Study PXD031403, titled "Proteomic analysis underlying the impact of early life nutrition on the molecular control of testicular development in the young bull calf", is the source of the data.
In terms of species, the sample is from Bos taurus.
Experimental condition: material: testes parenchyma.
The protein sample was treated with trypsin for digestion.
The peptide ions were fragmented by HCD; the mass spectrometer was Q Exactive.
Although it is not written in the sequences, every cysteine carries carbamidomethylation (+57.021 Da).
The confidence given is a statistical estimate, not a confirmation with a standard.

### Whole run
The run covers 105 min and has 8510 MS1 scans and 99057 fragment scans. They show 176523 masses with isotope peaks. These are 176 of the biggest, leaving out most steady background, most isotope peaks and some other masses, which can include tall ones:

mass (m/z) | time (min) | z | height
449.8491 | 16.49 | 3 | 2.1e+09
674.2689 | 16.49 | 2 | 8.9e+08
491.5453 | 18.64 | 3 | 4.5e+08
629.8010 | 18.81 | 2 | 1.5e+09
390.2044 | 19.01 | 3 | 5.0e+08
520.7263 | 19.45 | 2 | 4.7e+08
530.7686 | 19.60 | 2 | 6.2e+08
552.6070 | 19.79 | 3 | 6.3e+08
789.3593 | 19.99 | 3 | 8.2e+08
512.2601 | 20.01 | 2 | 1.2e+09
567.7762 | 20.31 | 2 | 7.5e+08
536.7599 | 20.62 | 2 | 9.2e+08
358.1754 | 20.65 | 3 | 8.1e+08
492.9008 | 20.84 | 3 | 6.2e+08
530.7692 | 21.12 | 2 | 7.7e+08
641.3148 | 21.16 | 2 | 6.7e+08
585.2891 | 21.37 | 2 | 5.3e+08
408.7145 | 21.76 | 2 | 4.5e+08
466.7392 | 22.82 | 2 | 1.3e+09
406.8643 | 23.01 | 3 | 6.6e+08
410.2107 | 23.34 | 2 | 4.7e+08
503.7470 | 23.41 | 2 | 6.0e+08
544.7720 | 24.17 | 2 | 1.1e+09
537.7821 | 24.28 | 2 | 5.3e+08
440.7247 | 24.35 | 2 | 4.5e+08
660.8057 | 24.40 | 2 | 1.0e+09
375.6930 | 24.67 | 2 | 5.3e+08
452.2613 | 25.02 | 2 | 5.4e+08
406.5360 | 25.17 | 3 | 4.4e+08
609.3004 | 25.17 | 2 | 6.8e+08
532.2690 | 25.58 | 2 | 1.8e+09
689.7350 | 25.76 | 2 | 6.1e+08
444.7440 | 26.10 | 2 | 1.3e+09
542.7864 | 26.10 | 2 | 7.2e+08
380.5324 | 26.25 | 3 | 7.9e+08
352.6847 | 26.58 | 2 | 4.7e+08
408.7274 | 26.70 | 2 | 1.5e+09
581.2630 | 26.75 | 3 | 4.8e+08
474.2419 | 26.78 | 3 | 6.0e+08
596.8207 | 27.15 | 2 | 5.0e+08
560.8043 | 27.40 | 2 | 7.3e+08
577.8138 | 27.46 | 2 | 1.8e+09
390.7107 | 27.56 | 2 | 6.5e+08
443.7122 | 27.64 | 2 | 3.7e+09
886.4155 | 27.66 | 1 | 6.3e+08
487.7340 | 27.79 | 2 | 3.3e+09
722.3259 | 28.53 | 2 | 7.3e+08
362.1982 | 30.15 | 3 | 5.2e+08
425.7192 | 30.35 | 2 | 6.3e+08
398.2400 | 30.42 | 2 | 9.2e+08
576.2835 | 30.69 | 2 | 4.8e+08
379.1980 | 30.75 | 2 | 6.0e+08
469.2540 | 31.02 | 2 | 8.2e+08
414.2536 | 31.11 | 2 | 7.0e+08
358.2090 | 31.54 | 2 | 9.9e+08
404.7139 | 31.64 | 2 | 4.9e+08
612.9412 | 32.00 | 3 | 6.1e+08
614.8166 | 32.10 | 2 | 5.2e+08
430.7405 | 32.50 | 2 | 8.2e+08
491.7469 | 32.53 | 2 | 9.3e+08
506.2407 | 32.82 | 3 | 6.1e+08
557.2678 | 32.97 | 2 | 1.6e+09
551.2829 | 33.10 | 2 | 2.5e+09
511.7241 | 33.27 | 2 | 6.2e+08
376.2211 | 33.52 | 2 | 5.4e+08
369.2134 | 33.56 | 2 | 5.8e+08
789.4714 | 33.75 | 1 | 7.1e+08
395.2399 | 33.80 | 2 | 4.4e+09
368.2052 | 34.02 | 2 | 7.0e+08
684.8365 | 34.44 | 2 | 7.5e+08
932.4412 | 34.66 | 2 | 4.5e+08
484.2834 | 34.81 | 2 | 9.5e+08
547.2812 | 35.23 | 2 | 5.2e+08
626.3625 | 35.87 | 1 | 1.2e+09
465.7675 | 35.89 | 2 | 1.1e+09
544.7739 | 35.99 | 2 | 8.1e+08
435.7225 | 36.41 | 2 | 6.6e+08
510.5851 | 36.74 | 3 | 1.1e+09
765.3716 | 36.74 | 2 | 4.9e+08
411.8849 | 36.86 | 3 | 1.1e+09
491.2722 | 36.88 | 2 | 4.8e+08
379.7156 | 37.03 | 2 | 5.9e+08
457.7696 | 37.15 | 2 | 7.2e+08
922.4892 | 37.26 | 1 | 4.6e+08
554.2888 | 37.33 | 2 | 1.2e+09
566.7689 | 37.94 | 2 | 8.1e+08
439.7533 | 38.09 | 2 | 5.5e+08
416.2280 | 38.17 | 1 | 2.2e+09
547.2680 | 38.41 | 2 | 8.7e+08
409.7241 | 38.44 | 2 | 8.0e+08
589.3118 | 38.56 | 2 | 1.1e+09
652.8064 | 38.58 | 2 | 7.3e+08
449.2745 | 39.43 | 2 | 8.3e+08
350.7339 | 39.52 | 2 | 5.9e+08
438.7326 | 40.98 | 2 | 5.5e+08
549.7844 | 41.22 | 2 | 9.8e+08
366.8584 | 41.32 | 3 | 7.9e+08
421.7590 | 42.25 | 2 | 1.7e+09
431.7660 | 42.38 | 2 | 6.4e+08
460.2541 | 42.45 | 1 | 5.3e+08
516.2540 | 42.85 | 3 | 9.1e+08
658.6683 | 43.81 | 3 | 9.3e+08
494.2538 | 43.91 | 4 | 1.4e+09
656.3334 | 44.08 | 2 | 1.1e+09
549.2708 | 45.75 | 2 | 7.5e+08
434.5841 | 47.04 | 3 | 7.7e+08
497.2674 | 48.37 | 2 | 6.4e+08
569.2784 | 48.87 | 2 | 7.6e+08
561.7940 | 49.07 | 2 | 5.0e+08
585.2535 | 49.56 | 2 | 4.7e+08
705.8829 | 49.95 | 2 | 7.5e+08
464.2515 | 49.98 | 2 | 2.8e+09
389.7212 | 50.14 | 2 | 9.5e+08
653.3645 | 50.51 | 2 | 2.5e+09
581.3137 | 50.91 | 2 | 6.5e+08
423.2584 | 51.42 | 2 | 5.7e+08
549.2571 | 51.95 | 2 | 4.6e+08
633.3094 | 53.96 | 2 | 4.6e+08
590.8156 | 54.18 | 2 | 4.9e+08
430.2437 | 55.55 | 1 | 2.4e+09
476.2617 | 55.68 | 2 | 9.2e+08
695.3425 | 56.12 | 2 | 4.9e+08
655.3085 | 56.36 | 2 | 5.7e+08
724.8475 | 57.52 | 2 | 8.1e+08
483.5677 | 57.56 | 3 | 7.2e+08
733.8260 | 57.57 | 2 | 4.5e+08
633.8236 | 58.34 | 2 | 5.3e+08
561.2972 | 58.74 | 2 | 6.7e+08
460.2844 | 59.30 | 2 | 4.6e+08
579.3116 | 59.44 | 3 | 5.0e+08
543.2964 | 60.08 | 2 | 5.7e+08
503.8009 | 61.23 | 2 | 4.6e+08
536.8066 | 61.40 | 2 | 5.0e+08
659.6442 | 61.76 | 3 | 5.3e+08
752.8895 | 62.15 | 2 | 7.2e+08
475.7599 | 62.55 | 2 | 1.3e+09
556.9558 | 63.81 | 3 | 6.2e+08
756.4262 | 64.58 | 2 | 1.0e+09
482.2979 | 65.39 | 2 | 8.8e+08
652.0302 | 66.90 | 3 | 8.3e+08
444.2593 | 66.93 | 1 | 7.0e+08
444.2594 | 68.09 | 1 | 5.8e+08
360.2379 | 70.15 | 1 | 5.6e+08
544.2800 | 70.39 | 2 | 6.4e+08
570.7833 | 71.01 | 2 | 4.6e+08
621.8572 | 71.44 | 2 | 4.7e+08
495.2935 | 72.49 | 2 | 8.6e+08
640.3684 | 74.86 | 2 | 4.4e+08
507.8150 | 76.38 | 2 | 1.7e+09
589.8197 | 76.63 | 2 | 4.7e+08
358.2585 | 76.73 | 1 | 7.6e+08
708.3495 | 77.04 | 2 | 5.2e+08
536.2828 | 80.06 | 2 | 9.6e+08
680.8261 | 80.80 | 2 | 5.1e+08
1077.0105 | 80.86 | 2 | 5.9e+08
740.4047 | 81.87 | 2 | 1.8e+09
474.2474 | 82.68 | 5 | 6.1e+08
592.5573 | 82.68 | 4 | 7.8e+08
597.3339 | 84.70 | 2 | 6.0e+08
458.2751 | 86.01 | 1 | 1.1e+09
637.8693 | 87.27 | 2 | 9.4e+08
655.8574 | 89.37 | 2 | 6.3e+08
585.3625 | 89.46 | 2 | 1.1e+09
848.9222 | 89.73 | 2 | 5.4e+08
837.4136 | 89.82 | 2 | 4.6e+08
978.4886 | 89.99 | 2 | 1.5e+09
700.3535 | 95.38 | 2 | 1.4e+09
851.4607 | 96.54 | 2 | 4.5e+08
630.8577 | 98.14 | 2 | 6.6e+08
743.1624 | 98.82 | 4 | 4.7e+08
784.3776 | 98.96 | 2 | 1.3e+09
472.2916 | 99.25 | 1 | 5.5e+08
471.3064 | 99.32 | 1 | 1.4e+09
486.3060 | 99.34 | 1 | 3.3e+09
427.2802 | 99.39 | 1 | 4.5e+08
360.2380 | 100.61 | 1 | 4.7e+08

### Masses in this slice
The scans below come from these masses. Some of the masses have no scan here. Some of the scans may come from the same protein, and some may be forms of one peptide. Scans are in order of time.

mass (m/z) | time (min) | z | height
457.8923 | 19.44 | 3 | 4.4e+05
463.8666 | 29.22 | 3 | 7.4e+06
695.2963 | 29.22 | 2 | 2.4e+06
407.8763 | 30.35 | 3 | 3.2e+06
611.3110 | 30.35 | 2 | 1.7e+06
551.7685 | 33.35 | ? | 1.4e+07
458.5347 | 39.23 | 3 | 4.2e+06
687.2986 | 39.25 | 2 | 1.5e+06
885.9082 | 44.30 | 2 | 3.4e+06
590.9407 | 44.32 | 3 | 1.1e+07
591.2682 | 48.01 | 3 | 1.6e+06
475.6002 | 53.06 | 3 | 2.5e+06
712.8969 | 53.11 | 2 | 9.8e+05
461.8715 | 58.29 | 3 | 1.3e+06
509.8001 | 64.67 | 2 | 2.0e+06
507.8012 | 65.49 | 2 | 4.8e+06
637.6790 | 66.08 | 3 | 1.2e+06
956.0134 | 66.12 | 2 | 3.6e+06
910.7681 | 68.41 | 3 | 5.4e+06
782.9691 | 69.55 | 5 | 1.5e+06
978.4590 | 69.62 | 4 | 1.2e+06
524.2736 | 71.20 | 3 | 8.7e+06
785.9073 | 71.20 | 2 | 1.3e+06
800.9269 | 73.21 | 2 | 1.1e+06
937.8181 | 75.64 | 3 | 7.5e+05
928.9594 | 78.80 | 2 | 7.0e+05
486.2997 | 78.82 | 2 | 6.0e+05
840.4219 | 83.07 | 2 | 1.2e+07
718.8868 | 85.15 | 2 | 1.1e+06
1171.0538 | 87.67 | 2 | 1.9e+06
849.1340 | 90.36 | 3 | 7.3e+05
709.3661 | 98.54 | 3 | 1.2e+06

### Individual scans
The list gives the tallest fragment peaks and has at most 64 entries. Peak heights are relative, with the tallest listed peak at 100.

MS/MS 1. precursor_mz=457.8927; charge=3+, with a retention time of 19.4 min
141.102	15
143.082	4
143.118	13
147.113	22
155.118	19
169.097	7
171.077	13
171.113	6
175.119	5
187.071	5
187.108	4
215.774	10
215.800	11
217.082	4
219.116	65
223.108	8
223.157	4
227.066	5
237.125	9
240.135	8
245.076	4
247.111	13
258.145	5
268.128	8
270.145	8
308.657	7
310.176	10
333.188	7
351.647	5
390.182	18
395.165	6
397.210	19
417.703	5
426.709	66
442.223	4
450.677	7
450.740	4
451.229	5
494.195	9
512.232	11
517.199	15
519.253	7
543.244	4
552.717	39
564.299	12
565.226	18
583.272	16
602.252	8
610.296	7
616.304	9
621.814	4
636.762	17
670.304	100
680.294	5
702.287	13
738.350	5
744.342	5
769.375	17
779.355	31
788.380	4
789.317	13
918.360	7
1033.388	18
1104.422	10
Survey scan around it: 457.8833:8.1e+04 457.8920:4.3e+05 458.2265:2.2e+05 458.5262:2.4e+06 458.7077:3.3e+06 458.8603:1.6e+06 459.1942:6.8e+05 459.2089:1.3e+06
Sequence: AGCAARAPPGSEAR with an M+1 precursor
Conf.: 30%
Lower-ranked matches: none of these (prob. 70%)
From: Protein-S-isoprenylcysteine O-methyltransferase (ICMT, A0AAA9SD88), if the peptide is right
Annotation:
ion	m/z
y1 +R	175.119
y5	519.253
y6 +P	616.304
y6²⁺	308.657
y12²⁺	621.814
b9²⁺	426.709
y4-NH3²⁺	223.108
b9-H2O²⁺	417.703

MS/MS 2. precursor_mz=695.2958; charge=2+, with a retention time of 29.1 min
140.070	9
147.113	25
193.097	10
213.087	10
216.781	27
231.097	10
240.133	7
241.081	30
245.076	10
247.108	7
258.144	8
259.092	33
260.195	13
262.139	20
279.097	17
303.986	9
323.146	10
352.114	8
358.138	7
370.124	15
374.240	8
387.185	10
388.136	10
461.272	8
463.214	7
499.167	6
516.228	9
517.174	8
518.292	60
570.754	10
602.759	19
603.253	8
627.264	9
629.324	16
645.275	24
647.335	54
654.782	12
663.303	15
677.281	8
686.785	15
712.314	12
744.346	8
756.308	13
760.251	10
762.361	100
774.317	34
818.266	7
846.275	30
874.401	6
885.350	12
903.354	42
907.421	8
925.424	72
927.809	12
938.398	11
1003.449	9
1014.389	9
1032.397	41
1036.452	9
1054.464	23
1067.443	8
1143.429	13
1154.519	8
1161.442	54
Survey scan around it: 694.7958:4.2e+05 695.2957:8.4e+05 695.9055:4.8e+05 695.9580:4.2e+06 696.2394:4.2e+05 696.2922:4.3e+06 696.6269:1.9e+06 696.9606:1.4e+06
Sequence: ANHEDWEM[Oxidation]VSR
Conf.: 90%
From: Starch-binding domain-containing protein 1 (STBD1, E1BAJ4)
Annotation:
ion	m/z
y7	938.398
y8 +E	1067.443
y9²⁺ +H	602.759
b3 +ANH	323.146
y7-CH4SO	874.401
y8-CH4SO	1003.449
y9-CH4SO²⁺	570.754
prec-NH3²⁺	686.785
Further peaks fit a co-eluting peptide: KEEEEEEEEYDEGSNLK, 3+, precursor 695.96. Ions: y1 147.113, b2 258.144, y2 260.195, y3 374.240, b3 387.185, y4 461.272, b4 516.228, y5 518.292, b5 645.275, y6 647.335, y7 762.361, b6 774.317, b7 903.354, y8 925.424, b8 1032.397, y9 1054.464, b9 1161.442

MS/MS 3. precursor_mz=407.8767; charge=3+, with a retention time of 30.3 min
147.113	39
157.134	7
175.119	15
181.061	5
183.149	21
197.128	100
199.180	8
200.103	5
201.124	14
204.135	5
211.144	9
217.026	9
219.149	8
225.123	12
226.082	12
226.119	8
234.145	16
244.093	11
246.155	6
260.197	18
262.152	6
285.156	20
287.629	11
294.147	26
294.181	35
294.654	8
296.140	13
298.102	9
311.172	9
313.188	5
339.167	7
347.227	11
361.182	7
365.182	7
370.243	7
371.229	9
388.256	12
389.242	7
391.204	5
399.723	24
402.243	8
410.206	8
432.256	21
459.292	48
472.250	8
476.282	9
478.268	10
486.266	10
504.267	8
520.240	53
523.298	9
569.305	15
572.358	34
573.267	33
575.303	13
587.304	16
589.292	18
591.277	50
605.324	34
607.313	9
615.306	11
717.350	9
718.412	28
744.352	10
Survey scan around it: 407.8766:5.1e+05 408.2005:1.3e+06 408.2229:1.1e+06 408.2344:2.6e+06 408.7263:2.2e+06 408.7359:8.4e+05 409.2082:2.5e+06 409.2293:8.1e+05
Sequence: LRDTEEMLSK
Conf.: 90%
From: CHMP4B protein (CHMP4B, Q08E32)
Annotation:
ion	m/z
y1 +K	147.113
y2 +S	234.145
y3 +L	347.227
y4 +M	478.268
y5 +E	607.313
b4	486.266
b5 +E	615.306
b6 +E	744.352

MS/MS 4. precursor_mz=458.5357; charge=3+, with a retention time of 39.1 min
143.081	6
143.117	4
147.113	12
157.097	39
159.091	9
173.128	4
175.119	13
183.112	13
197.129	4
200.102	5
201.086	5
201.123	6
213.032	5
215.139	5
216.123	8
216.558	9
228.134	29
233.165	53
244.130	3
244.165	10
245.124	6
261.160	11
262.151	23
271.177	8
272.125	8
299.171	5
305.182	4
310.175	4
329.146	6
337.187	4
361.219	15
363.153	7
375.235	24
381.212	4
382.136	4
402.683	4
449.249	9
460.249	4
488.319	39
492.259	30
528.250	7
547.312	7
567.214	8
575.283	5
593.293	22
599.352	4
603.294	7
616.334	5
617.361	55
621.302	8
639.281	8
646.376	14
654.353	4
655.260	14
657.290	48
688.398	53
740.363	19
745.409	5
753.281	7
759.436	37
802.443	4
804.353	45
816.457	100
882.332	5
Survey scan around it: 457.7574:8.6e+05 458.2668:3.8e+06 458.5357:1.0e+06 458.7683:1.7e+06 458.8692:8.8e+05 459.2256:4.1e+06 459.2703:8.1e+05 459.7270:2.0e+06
Sequence: ANHEDWEMVSR
Conf.: 90%
From: Starch-binding domain-containing protein 1 (STBD1, E1BAJ4)
Annotation:
ion	m/z
y1 +R	175.119
y2 +S	262.151
y3 +V	361.219
y4 +M	492.259
y5 +E	621.302
b5	567.214
b7 +WE	882.332
y2-NH3	245.124
y5-H2O	603.294
immonium W	159.091
Further peaks fit a co-eluting peptide: DGVVEITGK, 2+, precursor 459.25. Ions: y1 147.113, b3 272.125, y3 305.182, y5 547.312, y6 646.376

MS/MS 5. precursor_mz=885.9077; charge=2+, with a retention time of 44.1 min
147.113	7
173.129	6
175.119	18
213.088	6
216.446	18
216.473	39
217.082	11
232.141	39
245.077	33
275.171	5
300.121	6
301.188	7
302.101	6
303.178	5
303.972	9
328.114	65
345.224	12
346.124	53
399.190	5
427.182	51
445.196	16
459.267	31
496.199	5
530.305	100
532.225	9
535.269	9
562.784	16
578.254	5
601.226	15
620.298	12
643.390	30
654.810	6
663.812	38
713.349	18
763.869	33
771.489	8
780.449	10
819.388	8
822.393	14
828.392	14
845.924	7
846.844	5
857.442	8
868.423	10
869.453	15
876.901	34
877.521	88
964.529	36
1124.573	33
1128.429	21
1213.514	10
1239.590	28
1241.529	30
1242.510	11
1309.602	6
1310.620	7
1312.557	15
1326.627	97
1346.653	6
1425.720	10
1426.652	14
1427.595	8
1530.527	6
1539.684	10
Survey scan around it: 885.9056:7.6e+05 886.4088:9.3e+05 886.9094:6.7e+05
Sequence: DETVSDCSPHIANIGR
Conf.: 99%
From: F-actin-capping protein subunit beta (CAPZB, P79136)
Annotation:
ion	m/z
y1 +R	175.119
y2 +G	232.141
y3 +I	345.224
y4 +N	459.267
y5 +A	530.305
y6 +I	643.390
y7 +H	780.449
y9 +SP	964.529
y10 +C	1124.573
y10²⁺	562.784
y11 +D	1239.590
y11²⁺	620.298
y12 +S	1326.627
y12²⁺	663.812
y13²⁺ +V	713.349
y14²⁺ +T	763.869
y15²⁺ +E	828.392
b2 +DE	245.077
b3 +T	346.124
b4 +V	445.196
b5 +S	532.225
b10	1128.429
b11 +I	1241.529
b12 +A	1312.557
b14 +NI	1539.684
y12-NH3	1309.602
y12-H2O²⁺	654.810
y15-H2O²⁺	819.388
b3-H2O	328.114
b4-H2O	427.182
a2	217.082
a11	1213.514
prec-H2O²⁺	876.901

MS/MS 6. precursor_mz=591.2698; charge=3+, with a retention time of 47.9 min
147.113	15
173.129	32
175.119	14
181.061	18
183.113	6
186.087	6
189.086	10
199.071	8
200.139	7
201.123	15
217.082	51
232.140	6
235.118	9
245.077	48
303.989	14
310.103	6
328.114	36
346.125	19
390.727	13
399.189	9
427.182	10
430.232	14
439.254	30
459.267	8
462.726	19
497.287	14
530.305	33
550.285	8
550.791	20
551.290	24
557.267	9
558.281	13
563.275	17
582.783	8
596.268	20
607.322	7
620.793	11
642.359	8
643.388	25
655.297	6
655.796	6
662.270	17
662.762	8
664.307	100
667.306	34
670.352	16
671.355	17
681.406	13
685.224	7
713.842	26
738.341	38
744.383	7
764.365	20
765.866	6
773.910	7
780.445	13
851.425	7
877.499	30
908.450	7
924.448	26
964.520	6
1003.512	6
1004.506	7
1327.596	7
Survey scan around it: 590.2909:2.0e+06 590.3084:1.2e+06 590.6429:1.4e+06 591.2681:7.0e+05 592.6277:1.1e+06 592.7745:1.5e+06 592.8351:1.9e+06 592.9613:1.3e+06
Sequence: not identified

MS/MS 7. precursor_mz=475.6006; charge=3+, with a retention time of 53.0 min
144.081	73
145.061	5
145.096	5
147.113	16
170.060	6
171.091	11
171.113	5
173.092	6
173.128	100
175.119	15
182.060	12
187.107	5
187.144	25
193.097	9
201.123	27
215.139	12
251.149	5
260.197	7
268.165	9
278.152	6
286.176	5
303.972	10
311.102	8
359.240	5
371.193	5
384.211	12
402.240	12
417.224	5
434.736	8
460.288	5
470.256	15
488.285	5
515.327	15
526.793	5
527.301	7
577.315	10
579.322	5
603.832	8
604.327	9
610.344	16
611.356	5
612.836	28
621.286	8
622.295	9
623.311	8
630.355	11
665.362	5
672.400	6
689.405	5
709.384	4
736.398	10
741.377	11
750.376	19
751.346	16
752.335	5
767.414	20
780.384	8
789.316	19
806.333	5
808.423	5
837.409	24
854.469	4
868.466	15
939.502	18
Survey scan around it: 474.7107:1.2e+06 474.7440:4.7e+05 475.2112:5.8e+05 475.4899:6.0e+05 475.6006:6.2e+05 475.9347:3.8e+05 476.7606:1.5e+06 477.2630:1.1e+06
Sequence: TVATIATHDLGAVR
Conf.: 99%
From: Leucine rich repeat containing 47 (LRRC47, A0AAA9TA93)
Annotation:
ion	m/z
y1 +R	175.119
y4 +GAV	402.240
y5 +L	515.327
y6 +D	630.355
y7 +H	767.414
y7²⁺	384.211
y8 +T	868.466
y8²⁺	434.736
y9 +A	939.502
y9²⁺	470.256
y10²⁺ +I	526.793
y11²⁺ +T	577.315
y12²⁺ +A	612.836
b2 +TV	201.123
y7-NH3	750.376
y12-H2O²⁺	603.832
y12-NH3²⁺	604.327
a2	173.128
int AT-CO	145.096
int VA	171.113
int AT	173.092
int TI-CO	187.144
int TI	215.139
int ATI-H2O	268.165
int ATI	286.176
Further peaks fit a co-eluting peptide: SGVYQHVSGEIMGGHAIR, 4+, precursor 475.24. Ions: b2 145.061, y3 359.240, y6 610.344, y7 741.377, y8 854.469

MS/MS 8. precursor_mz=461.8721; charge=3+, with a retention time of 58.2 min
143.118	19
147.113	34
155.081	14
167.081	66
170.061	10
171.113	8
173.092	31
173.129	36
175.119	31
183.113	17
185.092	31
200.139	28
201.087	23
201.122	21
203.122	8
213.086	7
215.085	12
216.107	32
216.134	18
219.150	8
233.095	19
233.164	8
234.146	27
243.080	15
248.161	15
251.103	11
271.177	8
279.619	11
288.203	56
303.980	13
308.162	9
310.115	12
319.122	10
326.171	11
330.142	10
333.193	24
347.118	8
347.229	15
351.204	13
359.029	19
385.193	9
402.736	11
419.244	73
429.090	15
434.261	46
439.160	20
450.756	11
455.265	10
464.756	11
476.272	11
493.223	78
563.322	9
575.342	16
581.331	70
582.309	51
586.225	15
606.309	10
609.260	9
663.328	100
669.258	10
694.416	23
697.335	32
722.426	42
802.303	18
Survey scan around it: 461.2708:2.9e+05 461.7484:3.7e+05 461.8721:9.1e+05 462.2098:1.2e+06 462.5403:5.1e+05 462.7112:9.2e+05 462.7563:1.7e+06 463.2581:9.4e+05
Sequence: GDHEFTDYMIR
Conf.: 99%
From: Cap-specific mRNA (nucleoside-2'-O-)-methyltransferase 1 (CMTR1, A2VE39)
Annotation:
ion	m/z
y1 +R	175.119
y2 +I	288.203
y3 +M	419.244
y4 +Y	582.309
y5 +D	697.335
b3 +GDH	310.115
b4 +E	439.160
b5 +F	586.225
b7 +TD	802.303
y2-NH3	271.177
b6-H2O	669.258

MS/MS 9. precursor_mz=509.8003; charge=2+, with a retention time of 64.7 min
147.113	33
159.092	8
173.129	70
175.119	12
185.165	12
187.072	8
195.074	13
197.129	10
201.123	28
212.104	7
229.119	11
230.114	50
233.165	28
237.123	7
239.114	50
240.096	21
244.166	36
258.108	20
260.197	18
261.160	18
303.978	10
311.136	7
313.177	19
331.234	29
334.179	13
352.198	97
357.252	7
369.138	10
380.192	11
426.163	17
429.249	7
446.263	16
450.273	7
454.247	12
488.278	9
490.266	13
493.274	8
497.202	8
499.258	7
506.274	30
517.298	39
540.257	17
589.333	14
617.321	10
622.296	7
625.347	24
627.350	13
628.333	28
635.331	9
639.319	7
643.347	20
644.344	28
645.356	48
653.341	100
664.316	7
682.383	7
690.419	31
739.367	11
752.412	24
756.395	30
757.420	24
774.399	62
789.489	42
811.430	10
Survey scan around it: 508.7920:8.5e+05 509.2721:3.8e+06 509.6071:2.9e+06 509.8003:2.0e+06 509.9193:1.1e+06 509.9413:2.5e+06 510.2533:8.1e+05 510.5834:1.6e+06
Sequence: TQVSVFLPK
Conf.: 99%
From: Serpin family B member 9 (SERPINB9, F6Q447)
Annotation:
ion	m/z
y1 +K	147.113
y2 +P	244.166
y3 +L	357.252
y6 +SVF	690.419
y7 +V	789.489
b2 +TQ	230.114
y8-H2O²⁺	450.273
b2-H2O	212.104
b6-H2O	644.344
b7-H2O	757.420
Further peaks fit a co-eluting peptide: THLPGFVEQADALK, 3+, precursor 509.27. Ions: b2 239.114, y2 260.197, y3 331.234, b3 352.198, y4 446.263, b5 506.274, y5 517.298, y6 645.356, b6 653.341, b7 752.412, y7 774.399

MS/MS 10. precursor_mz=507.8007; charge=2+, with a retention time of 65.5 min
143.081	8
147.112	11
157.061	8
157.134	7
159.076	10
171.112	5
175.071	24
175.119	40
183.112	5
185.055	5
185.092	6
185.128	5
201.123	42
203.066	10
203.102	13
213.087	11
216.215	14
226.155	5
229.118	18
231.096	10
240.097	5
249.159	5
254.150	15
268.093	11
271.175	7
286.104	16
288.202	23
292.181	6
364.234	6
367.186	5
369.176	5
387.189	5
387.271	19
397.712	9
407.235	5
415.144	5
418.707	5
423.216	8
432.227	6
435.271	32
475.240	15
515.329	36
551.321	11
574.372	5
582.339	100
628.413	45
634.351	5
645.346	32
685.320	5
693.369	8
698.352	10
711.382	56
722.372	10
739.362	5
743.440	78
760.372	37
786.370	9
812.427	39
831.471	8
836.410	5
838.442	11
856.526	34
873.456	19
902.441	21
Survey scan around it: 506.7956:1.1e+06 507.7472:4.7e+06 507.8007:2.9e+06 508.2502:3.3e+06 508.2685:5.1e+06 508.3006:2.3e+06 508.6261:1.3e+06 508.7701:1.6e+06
Sequence: GTLDLQVIR
Conf.: 99%
From: Spindlin interactor and repressor of chromatin binding (SPINDOC, A0AAA9TQY3)
Annotation:
ion	m/z
y1 +R	175.119
y2 +I	288.202
y3 +V	387.271
y4 +Q	515.329
y5 +L	628.413
y6 +D	743.440
y7 +L	856.526
b2 +GT	159.076
b4 +LD	387.189
y2-NH3	271.175
b3-H2O	254.150
b4-H2O	369.176
Further peaks fit a co-eluting peptide: AALDGLWNR, 2+, precursor 508.27. Ions: b2 143.081, y3 475.240, y5 645.346, y6 760.372, y7 873.456

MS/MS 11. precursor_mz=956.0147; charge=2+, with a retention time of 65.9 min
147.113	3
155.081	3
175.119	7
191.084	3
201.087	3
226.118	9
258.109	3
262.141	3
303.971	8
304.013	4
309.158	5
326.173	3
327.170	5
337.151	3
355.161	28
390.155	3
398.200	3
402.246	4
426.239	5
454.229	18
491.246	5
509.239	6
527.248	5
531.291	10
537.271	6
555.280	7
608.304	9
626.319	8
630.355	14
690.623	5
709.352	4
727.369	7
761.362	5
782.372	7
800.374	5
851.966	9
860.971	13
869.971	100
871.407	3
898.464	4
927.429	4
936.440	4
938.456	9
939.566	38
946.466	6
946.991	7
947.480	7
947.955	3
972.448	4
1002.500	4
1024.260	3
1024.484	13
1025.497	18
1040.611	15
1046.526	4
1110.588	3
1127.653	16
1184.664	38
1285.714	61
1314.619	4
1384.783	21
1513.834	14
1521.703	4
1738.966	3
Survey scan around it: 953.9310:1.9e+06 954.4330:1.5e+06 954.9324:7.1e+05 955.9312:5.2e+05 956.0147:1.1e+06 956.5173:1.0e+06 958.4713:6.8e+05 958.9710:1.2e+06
Sequence: ATPGAEVTGSTPLVVEQVR
Conf.: 99%
From: Leucine rich repeat containing 47 (LRRC47, A0AAA9TA93)
Annotation:
ion	m/z
y1 +R	175.119
y3 +QV	402.246
y4 +E	531.291
y5 +V	630.355
y8 +PLV	939.566
y9 +T	1040.611
y10 +S	1127.653
y11 +G	1184.664
y12 +T	1285.714
y13 +V	1384.783
y14 +E	1513.834
y17 +PGA	1738.966
y17²⁺	869.971
b4	327.170
b5 +A	398.200
b6 +E	527.248
b7 +V	626.319
b8 +T	727.369
b10 +GS	871.407
b11 +T	972.448
y17-H2O²⁺	860.971
b2-H2O	155.081
b4-H2O	309.158
b6-H2O	509.239
b7-H2O	608.304
b8-H2O	709.352
prec-H2O²⁺	946.991
int AE	201.087
int PGA	226.118
int EQ	258.109
int PGAE	355.161
int PGAEV	454.229
int PGAEVT	555.280

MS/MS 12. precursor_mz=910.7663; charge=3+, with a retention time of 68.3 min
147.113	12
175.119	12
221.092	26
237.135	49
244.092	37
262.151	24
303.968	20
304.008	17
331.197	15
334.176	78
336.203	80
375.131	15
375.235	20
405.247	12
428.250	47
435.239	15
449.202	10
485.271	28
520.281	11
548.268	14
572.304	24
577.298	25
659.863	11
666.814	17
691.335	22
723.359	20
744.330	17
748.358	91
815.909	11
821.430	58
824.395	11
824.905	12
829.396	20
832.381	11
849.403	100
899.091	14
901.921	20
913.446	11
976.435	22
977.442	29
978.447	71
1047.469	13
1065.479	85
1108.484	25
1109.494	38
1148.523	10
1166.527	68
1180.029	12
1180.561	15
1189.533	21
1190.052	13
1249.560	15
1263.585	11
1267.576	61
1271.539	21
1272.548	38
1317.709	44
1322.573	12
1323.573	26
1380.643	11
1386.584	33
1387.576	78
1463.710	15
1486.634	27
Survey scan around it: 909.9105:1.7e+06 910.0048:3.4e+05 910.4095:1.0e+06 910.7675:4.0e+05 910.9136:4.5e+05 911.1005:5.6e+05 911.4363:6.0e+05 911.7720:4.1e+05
Sequence: VHVPSGPFPDTESLTTSETGNSDISR
Conf.: 99%
From: Starch-binding domain-containing protein 1 (STBD1, E1BAJ4)
Annotation:
ion	m/z
y1 +R	175.119
y2 +S	262.151
y3 +I	375.235
y6 +NSD	691.335
y7 +G	748.358
y8 +T	849.403
y9 +E	978.447
y10 +S	1065.479
y11 +T	1166.527
y12 +T	1267.576
b2 +VH	237.135
b3 +V	336.203
b8	821.430
b14	1463.710
y8-NH3	832.381
y10-H2O	1047.469
y11-H2O	1148.523
y12-H2O	1249.560
y23-NH3²⁺	1189.533
b13-H2O²⁺	666.814
b14-H2O²⁺	723.359
b16-H2O²⁺	824.395

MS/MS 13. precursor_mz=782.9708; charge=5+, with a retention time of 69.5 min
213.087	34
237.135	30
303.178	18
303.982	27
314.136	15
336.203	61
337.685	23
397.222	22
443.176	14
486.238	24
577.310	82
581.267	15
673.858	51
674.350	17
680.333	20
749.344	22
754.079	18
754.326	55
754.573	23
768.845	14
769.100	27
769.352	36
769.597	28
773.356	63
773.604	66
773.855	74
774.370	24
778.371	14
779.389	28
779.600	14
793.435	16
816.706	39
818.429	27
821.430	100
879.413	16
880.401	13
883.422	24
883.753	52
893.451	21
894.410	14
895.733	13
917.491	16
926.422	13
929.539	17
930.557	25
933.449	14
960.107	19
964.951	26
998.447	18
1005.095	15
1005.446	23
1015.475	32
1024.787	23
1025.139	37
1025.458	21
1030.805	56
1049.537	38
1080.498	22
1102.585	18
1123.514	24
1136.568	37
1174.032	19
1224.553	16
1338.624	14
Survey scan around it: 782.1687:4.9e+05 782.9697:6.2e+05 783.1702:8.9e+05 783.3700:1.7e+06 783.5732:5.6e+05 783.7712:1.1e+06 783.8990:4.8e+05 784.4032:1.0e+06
Relative to scan 12, this peptide measures about 1180.54 Da heavier. Recurring here: scan 12's b2, b3 and b8.
Sequence: VHVPSGPFPDTESLTTSETGNSDISRHESLGSPMGER
Conf.: 90%
From: Starch-binding domain-containing protein 1 (STBD1, E1BAJ4)
Annotation:
ion	m/z
y9	933.449
y14²⁺	778.371
y16²⁺ +SD	879.413
y18²⁺ +GN	964.951
y19²⁺ +T	1015.475
y21²⁺ +SE	1123.514
y21³⁺	749.344
y22²⁺ +T	1174.032
y23²⁺ +T	1224.553
y23³⁺	816.706
y25³⁺ +SL	883.422
y26³⁺ +E	926.422
y27³⁺ +T	960.107
y28³⁺ +D	998.447
y29³⁺ +P	1030.805
b2 +VH	237.135
b3 +V	336.203
b6 +PSG	577.310
b7 +P	674.350
b7²⁺	337.685
b8 +F	821.430
y12-NH3	1338.624
a8	793.435
int PDT	314.136
int PDTE	443.176
int PSGPF	486.238
y25³⁺ 13C	883.753
Further peaks fit a co-eluting peptide: YGPLSGVNVVYDQR, 2+, precursor 783.90. Ions: y2 303.178, y4 581.267, y5 680.333, y7 893.451, y9 1049.537, y10 1136.568

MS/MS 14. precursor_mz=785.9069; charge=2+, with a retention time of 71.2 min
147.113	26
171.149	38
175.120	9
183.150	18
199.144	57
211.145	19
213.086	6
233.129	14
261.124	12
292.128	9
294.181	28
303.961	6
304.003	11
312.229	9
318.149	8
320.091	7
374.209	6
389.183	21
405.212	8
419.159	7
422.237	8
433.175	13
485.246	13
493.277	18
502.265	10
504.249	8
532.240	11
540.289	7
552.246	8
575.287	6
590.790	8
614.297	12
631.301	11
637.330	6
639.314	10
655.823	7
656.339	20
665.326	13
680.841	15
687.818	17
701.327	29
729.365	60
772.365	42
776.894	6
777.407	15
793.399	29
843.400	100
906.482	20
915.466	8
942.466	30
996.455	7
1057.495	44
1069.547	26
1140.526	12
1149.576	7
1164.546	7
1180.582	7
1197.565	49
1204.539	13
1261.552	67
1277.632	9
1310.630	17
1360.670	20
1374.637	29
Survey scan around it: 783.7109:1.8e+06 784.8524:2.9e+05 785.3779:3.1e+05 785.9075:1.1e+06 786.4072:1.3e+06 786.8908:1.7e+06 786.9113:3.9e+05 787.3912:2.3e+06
Sequence: LPYQYLHYAQFK
Conf.: 99%
From: Endoplasmic reticulum protein SC65 (P3H4, F1MC10)
Annotation:
ion	m/z
y1 +K	147.113
y2 +F	294.181
y3 +Q	422.237
y4 +A	493.277
y5 +Y	656.339
y6 +H	793.399
y7 +L	906.482
y8 +Y	1069.547
y10 +YQ	1360.670
y10²⁺	680.841
y11²⁺ +P	729.365
b2 +LP	211.145
b3 +Y	374.209
b4 +Q	502.265
b5 +Y	665.326
b7 +LH	915.466
b9 +YA	1149.576
b9²⁺	575.287
b10 +Q	1277.632
b10²⁺	639.314
y3-NH3	405.212
y9-NH3	1180.582
y9-NH3²⁺	590.790
b4-NH3	485.246
a2	183.150
prec-H2O²⁺	776.894
int PYQ	389.183
int PYQY	552.246
Further peaks fit a co-eluting peptide: VVIGM[Oxidation]DVAASEFYR, 2+, precursor 786.89. Ions: y1 175.120, b2 199.144, b3 312.229, y4 614.297, y5 701.327, y6 772.365, y7 843.400, y8 942.466, y9 1057.495, y10 1204.539, y11 1261.552, y12 1374.637

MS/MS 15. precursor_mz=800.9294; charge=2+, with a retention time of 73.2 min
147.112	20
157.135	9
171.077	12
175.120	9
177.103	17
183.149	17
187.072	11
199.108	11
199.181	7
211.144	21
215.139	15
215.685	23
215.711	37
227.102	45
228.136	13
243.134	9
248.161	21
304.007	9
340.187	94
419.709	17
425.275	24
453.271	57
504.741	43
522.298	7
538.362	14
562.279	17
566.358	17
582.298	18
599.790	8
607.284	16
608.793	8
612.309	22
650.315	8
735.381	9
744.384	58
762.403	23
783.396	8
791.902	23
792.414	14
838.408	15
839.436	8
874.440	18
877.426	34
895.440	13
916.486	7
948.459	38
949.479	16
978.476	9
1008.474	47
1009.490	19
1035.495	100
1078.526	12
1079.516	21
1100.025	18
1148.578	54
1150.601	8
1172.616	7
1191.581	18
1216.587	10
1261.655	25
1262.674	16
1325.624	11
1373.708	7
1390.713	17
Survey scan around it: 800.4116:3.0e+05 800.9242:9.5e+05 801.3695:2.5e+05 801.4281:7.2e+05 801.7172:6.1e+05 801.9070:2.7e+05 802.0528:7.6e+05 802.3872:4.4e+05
Sequence: IPELLSADSINAETK
Conf.: 99%
From: Serpin family B member 9 (SERPINB9, F6Q447)
Annotation:
ion	m/z
y1 +K	147.112
y2 +T	248.161
y5 +NAE	562.279
y7 +SI	762.403
y8 +D	877.426
y9 +A	948.459
y10 +S	1035.495
y11 +L	1148.578
y12 +L	1261.655
y13 +E	1390.713
y14²⁺ +P	744.384
b2 +IP	211.144
b3 +E	340.187
b4 +L	453.271
b5 +L	566.358
b8 +SAD	839.436
y14-H2O²⁺	735.381
a2	183.149
a4	425.275
a5	538.362
prec-NH3²⁺	792.414
int AD	187.072
int PE-CO	199.108
int EL-CO	215.139
int PE	227.102
int IN	228.136
int EL	243.134

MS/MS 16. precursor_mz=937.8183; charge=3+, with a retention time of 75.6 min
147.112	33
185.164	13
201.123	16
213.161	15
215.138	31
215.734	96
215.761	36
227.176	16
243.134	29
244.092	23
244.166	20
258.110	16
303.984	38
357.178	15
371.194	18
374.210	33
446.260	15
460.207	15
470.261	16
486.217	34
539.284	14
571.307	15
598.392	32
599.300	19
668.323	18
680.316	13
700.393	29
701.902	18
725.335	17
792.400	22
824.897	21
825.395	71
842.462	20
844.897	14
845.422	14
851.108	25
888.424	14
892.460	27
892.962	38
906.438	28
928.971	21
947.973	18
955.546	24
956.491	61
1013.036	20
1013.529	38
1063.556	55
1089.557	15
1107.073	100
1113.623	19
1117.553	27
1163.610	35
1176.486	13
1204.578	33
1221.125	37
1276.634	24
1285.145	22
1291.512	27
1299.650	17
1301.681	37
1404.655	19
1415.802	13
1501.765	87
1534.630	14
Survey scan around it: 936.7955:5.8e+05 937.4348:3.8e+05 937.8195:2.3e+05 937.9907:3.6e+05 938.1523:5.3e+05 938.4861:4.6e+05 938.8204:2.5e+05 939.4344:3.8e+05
Sequence: LEQDLSTIQSIQRPDAEGAAELGLEK
Conf.: 90%
From: Protein CASP (CUX1, A0AAA9SJ86)
Annotation:
ion	m/z
y1 +K	147.112
y4 +GLE	446.260
y13	1299.650
y15²⁺ +QR	792.400
y17²⁺ +SI	892.460
y18²⁺ +Q	956.491
y19²⁺ +I	1013.036
y20²⁺ +T	1063.556
y21²⁺ +S	1107.073
y22²⁺ +L	1163.610
y23²⁺ +D	1221.125
y24²⁺ +Q	1285.145
b2 +LE	243.134
b3 +Q	371.194
b4 +D	486.217
b5 +L	599.300
y18-NH3²⁺	947.973
y24-NH3²⁺	1276.634
b6-H2O	668.323
a2	215.138
a5	571.307
int AEG	258.110
int QDL	357.178
y17²⁺ 13C	892.962
y19²⁺ 13C	1013.529

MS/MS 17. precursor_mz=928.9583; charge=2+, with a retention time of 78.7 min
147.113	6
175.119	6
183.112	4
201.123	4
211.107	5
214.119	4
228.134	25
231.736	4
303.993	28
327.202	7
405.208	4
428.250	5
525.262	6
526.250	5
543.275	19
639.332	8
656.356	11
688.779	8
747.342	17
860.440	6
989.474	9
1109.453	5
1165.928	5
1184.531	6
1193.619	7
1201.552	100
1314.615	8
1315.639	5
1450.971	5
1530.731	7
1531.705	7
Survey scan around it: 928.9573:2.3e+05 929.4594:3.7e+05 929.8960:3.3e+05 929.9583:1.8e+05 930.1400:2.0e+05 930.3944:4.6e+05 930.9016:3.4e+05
Sequence: INVTDIPDELPESQMR
Conf.: 99%
From: N-myc-interactor (NMI, Q3ZCL3)
Annotation:
ion	m/z
y1 +R	175.119
y6	747.342
y7 +L	860.440
y8 +E	989.474
y10 +PD	1201.552
y11 +I	1314.615
y13 +TD	1530.731
b2 +IN	228.134
b3 +V	327.202
b4 +T	428.250
b5 +D	543.275
b6 +I	656.356
y10-NH3	1184.531
b2-NH3	211.107
b5-H2O	525.262
b5-NH3	526.250
b6-NH3	639.332
int VT-H2O	183.112
int VT	201.123
int NV	214.119

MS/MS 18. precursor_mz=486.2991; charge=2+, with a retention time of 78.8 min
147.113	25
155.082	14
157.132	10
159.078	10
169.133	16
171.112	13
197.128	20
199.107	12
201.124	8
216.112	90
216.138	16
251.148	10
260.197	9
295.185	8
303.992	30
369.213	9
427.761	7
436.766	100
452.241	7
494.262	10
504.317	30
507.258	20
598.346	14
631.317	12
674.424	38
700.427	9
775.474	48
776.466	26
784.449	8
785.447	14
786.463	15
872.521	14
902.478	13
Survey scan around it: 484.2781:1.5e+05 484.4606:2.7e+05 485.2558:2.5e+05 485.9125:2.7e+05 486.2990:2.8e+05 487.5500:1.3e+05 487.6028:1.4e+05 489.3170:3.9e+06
Sequence: VPTGLPFIK
Conf.: 99%
From: Protein-S-isoprenylcysteine O-methyltransferase (ICMT, A0AAA9SD88)
Annotation:
ion	m/z
y1 +K	147.113
y2 +I	260.197
y4 +PF	504.317
y6 +GL	674.424
y7 +T	775.474
y8 +P	872.521
y8²⁺	436.766
b2 +VP	197.128
y8-H2O²⁺	427.761
a2	169.133
int TG	159.078
int GL	171.112
int PT	199.107
int PTGL	369.213

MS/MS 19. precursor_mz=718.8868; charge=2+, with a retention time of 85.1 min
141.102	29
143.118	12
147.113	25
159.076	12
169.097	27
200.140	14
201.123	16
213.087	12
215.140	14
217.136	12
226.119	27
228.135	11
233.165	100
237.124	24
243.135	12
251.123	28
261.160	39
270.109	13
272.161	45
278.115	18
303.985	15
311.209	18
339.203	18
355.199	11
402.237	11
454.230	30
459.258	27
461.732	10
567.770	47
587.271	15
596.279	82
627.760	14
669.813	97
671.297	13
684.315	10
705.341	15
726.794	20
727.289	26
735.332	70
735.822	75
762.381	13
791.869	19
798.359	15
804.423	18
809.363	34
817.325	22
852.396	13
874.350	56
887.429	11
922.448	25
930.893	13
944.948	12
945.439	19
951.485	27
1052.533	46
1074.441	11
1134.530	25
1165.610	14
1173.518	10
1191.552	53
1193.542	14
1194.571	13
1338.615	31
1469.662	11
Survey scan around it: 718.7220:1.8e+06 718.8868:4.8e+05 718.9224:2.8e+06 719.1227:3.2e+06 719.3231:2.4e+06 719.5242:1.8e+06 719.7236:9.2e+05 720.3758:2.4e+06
Sequence: SALITFVESGVADK
Conf.: 90%
From: N-myc-interactor (NMI, Q3ZCL3)
Annotation:
ion	m/z
y1 +K	147.113
y7	705.341
y9 +FV	951.485
y10 +T	1052.533
y11 +I	1165.610
b2 +SA	159.076
b3 +L	272.161

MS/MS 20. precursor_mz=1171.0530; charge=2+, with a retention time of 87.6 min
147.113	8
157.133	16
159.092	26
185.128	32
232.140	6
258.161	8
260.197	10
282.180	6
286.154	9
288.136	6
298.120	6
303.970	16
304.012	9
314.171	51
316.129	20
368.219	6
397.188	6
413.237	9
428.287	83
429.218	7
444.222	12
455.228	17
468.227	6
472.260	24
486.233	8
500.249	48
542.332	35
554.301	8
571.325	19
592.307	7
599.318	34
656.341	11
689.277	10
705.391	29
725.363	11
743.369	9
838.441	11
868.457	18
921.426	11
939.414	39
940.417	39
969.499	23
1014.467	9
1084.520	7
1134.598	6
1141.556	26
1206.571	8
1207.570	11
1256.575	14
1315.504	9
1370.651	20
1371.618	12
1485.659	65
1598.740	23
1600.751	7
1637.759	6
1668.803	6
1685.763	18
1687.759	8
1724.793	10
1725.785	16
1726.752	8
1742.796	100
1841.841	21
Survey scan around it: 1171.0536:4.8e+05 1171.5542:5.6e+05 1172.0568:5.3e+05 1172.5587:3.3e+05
Sequence: ALEWVGSIDNDGDTYYNPALK
Conf.: 75%
Lower-ranked matches: none of these (prob. 25%)
Annotation:
ion	m/z
y1 +K	147.113
y2 +L	260.197
y4 +PA	428.287
y5 +N	542.332
y6 +Y	705.391
y7 +Y	868.457
y8 +T	969.499
y9 +D	1084.520
y10 +G	1141.556
y11 +D	1256.575
y13 +DN	1485.659
y14 +I	1598.740
y15 +S	1685.763
y16 +G	1742.796
y17 +V	1841.841
y17²⁺	921.426
y18²⁺ +W	1014.467
b2 +AL	185.128
b3 +E	314.171
b4 +W	500.249
b5 +V	599.318
b6 +G	656.341
b7 +S	743.369
y16-H2O	1724.793
y16-NH3	1725.785
b7-H2O	725.363
b8-H2O	838.441
a2	157.133
a5	571.325
int WV-CO	258.161
int PAL	282.180
int WV	286.154
int EW-CO	288.136
int EW-H2O	298.120
int EW	316.129
immonium W	159.092

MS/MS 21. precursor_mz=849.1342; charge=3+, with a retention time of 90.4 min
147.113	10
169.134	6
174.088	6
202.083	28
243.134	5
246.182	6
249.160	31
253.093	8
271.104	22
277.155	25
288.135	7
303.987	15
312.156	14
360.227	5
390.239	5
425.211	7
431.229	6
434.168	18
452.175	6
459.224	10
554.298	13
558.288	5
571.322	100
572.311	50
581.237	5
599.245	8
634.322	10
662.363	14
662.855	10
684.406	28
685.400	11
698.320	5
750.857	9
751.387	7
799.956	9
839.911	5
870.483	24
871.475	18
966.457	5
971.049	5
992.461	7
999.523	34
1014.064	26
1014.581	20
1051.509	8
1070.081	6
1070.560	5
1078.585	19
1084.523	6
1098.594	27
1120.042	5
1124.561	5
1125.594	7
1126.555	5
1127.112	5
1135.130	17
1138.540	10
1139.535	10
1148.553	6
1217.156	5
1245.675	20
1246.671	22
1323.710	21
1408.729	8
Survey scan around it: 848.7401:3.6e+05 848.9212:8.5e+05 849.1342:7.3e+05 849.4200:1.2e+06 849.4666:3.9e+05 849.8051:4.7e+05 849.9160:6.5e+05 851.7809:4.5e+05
Sequence: LYLESNNIIISERPTDVLQTVK
Conf.: 90%
From: Tubulin-specific chaperone E (TBCE, Q32KS0)
Annotation:
ion	m/z
y1 +K	147.113
y2 +V	246.182
y14²⁺	799.956
y18²⁺	1014.064
y19²⁺ +E	1078.585
y20²⁺ +L	1135.130
b2 +LY	277.155
b3 +L	390.239
y19-NH3²⁺	1070.081
a2	249.160
Further peaks fit a co-eluting peptide: NSSYFVEWIPNNVK, 2+, precursor 848.92. Ions: b2 202.083, y3 360.227, b4 452.175, y5 571.322, b5 599.245, y6 684.406, b6 698.320, y7 870.483, y8 999.523, y9 1098.594, y11 1408.729

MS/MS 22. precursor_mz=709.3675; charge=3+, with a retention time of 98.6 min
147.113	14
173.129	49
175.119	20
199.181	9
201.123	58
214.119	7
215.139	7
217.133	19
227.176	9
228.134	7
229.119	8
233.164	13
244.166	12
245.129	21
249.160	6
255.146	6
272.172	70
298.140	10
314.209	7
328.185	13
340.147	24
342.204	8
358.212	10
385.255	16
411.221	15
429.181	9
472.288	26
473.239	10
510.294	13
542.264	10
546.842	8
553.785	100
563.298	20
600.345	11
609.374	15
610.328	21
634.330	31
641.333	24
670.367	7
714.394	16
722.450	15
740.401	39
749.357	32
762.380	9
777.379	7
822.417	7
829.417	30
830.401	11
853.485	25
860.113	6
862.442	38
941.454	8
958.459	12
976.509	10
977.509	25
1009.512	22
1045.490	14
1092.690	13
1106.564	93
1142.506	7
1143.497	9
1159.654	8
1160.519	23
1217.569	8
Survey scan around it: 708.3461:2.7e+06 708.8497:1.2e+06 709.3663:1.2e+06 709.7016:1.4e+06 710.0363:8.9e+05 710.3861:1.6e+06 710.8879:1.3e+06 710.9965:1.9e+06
Sequence: MPAEIVVLLDSEDNQSLPR
Conf.: 99%
From: Spindlin interactor and repressor of chromatin binding (SPINDOC, A0AAA9TQY3)
Annotation:
ion	m/z
y1 +R	175.119
y2 +P	272.172
y3 +L	385.255
y4 +S	472.288
y5 +Q	600.345
y6 +N	714.394
y7 +D	829.417
y8 +E	958.459
y9 +S	1045.490
y10 +D	1160.519
b4	429.181
b5 +I	542.264
b6 +V	641.333
b7 +V	740.401
b8 +L	853.485
y2-NH3	255.146
y4-NH3²⁺	228.134
y10-H2O	1142.506
y10-NH3	1143.497
int PAE	298.140
int EIV	342.204
int PAEI	411.221
int PAEIV	510.294

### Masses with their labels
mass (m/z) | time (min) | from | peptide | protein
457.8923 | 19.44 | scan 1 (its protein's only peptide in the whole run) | AGCAARAPPGSEAR with an M+1 precursor (only a guess) | ICMT, if the peptide is right (rests on one peptide)
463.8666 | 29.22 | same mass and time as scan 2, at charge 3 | ANHEDWEM[Oxidation]VSR | STBD1
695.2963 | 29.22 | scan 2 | ANHEDWEM[Oxidation]VSR | STBD1
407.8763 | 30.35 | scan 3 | LRDTEEMLSK | CHMP4B
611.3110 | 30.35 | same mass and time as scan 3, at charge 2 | LRDTEEMLSK | CHMP4B
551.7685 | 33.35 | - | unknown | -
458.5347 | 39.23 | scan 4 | ANHEDWEMVSR | STBD1
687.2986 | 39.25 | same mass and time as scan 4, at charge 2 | ANHEDWEMVSR | STBD1
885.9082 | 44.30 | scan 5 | DETVSDCSPHIANIGR | CAPZB
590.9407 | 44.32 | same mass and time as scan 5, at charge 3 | DETVSDCSPHIANIGR | CAPZB
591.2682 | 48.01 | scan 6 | unknown | -
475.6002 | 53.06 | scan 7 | TVATIATHDLGAVR | LRRC47
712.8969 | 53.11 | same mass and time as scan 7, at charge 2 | TVATIATHDLGAVR | LRRC47
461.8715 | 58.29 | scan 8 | GDHEFTDYMIR | CMTR1
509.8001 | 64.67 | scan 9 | TQVSVFLPK | SERPINB9
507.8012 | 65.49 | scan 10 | GTLDLQVIR | SPINDOC
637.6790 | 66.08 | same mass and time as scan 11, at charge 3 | ATPGAEVTGSTPLVVEQVR | LRRC47
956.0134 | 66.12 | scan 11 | ATPGAEVTGSTPLVVEQVR | LRRC47
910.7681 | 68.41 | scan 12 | VHVPSGPFPDTESLTTSETGNSDISR | STBD1
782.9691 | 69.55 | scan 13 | VHVPSGPFPDTESLTTSETGNSDISRHESLGSPMGER | STBD1
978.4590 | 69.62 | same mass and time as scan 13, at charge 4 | VHVPSGPFPDTESLTTSETGNSDISRHESLGSPMGER | STBD1
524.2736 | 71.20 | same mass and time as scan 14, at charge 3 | LPYQYLHYAQFK | P3H4
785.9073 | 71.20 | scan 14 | LPYQYLHYAQFK | P3H4
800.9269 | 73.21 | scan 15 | IPELLSADSINAETK | SERPINB9
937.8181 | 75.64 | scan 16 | LEQDLSTIQSIQRPDAEGAAELGLEK | CUX1
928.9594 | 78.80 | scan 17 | INVTDIPDELPESQMR | NMI
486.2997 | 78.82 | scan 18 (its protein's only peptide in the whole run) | VPTGLPFIK | ICMT (rests on one peptide)
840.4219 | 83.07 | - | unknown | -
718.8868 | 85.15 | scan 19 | SALITFVESGVADK | NMI
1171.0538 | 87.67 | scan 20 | ALEWVGSIDNDGDTYYNPALK (uncertain) | -
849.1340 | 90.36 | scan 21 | LYLESNNIIISERPTDVLQTVK | TBCE
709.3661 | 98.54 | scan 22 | MPAEIVVLLDSEDNQSLPR | SPINDOC

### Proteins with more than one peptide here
- Scans 2, 4, 12 and 13: 3 peptides of Starch-binding domain-containing protein 1 (STBD1, E1BAJ4). These scans cover residues 107-143 and 187-197 of its 334 residues.
- Scans 7 and 11: 2 peptides of Leucine rich repeat containing 47 (LRRC47, A0AAA9TA93). These scans cover residues 441-454 and 606-624 of its 653 residues.
- Scans 9 and 15: 2 peptides of Serpin family B member 9 (SERPINB9, F6Q447). These scans cover residues 181-195 and 300-308 of its 411 residues.
- Scans 10 and 22: 2 peptides of Spindlin interactor and repressor of chromatin binding (SPINDOC, A0AAA9TQY3). These scans cover residues 165-183 and 317-325 of its 386 residues.
- Scans 17 and 19: 2 peptides of N-myc-interactor (NMI, Q3ZCL3). These scans cover residues 160-175 and 203-216 of its 309 residues.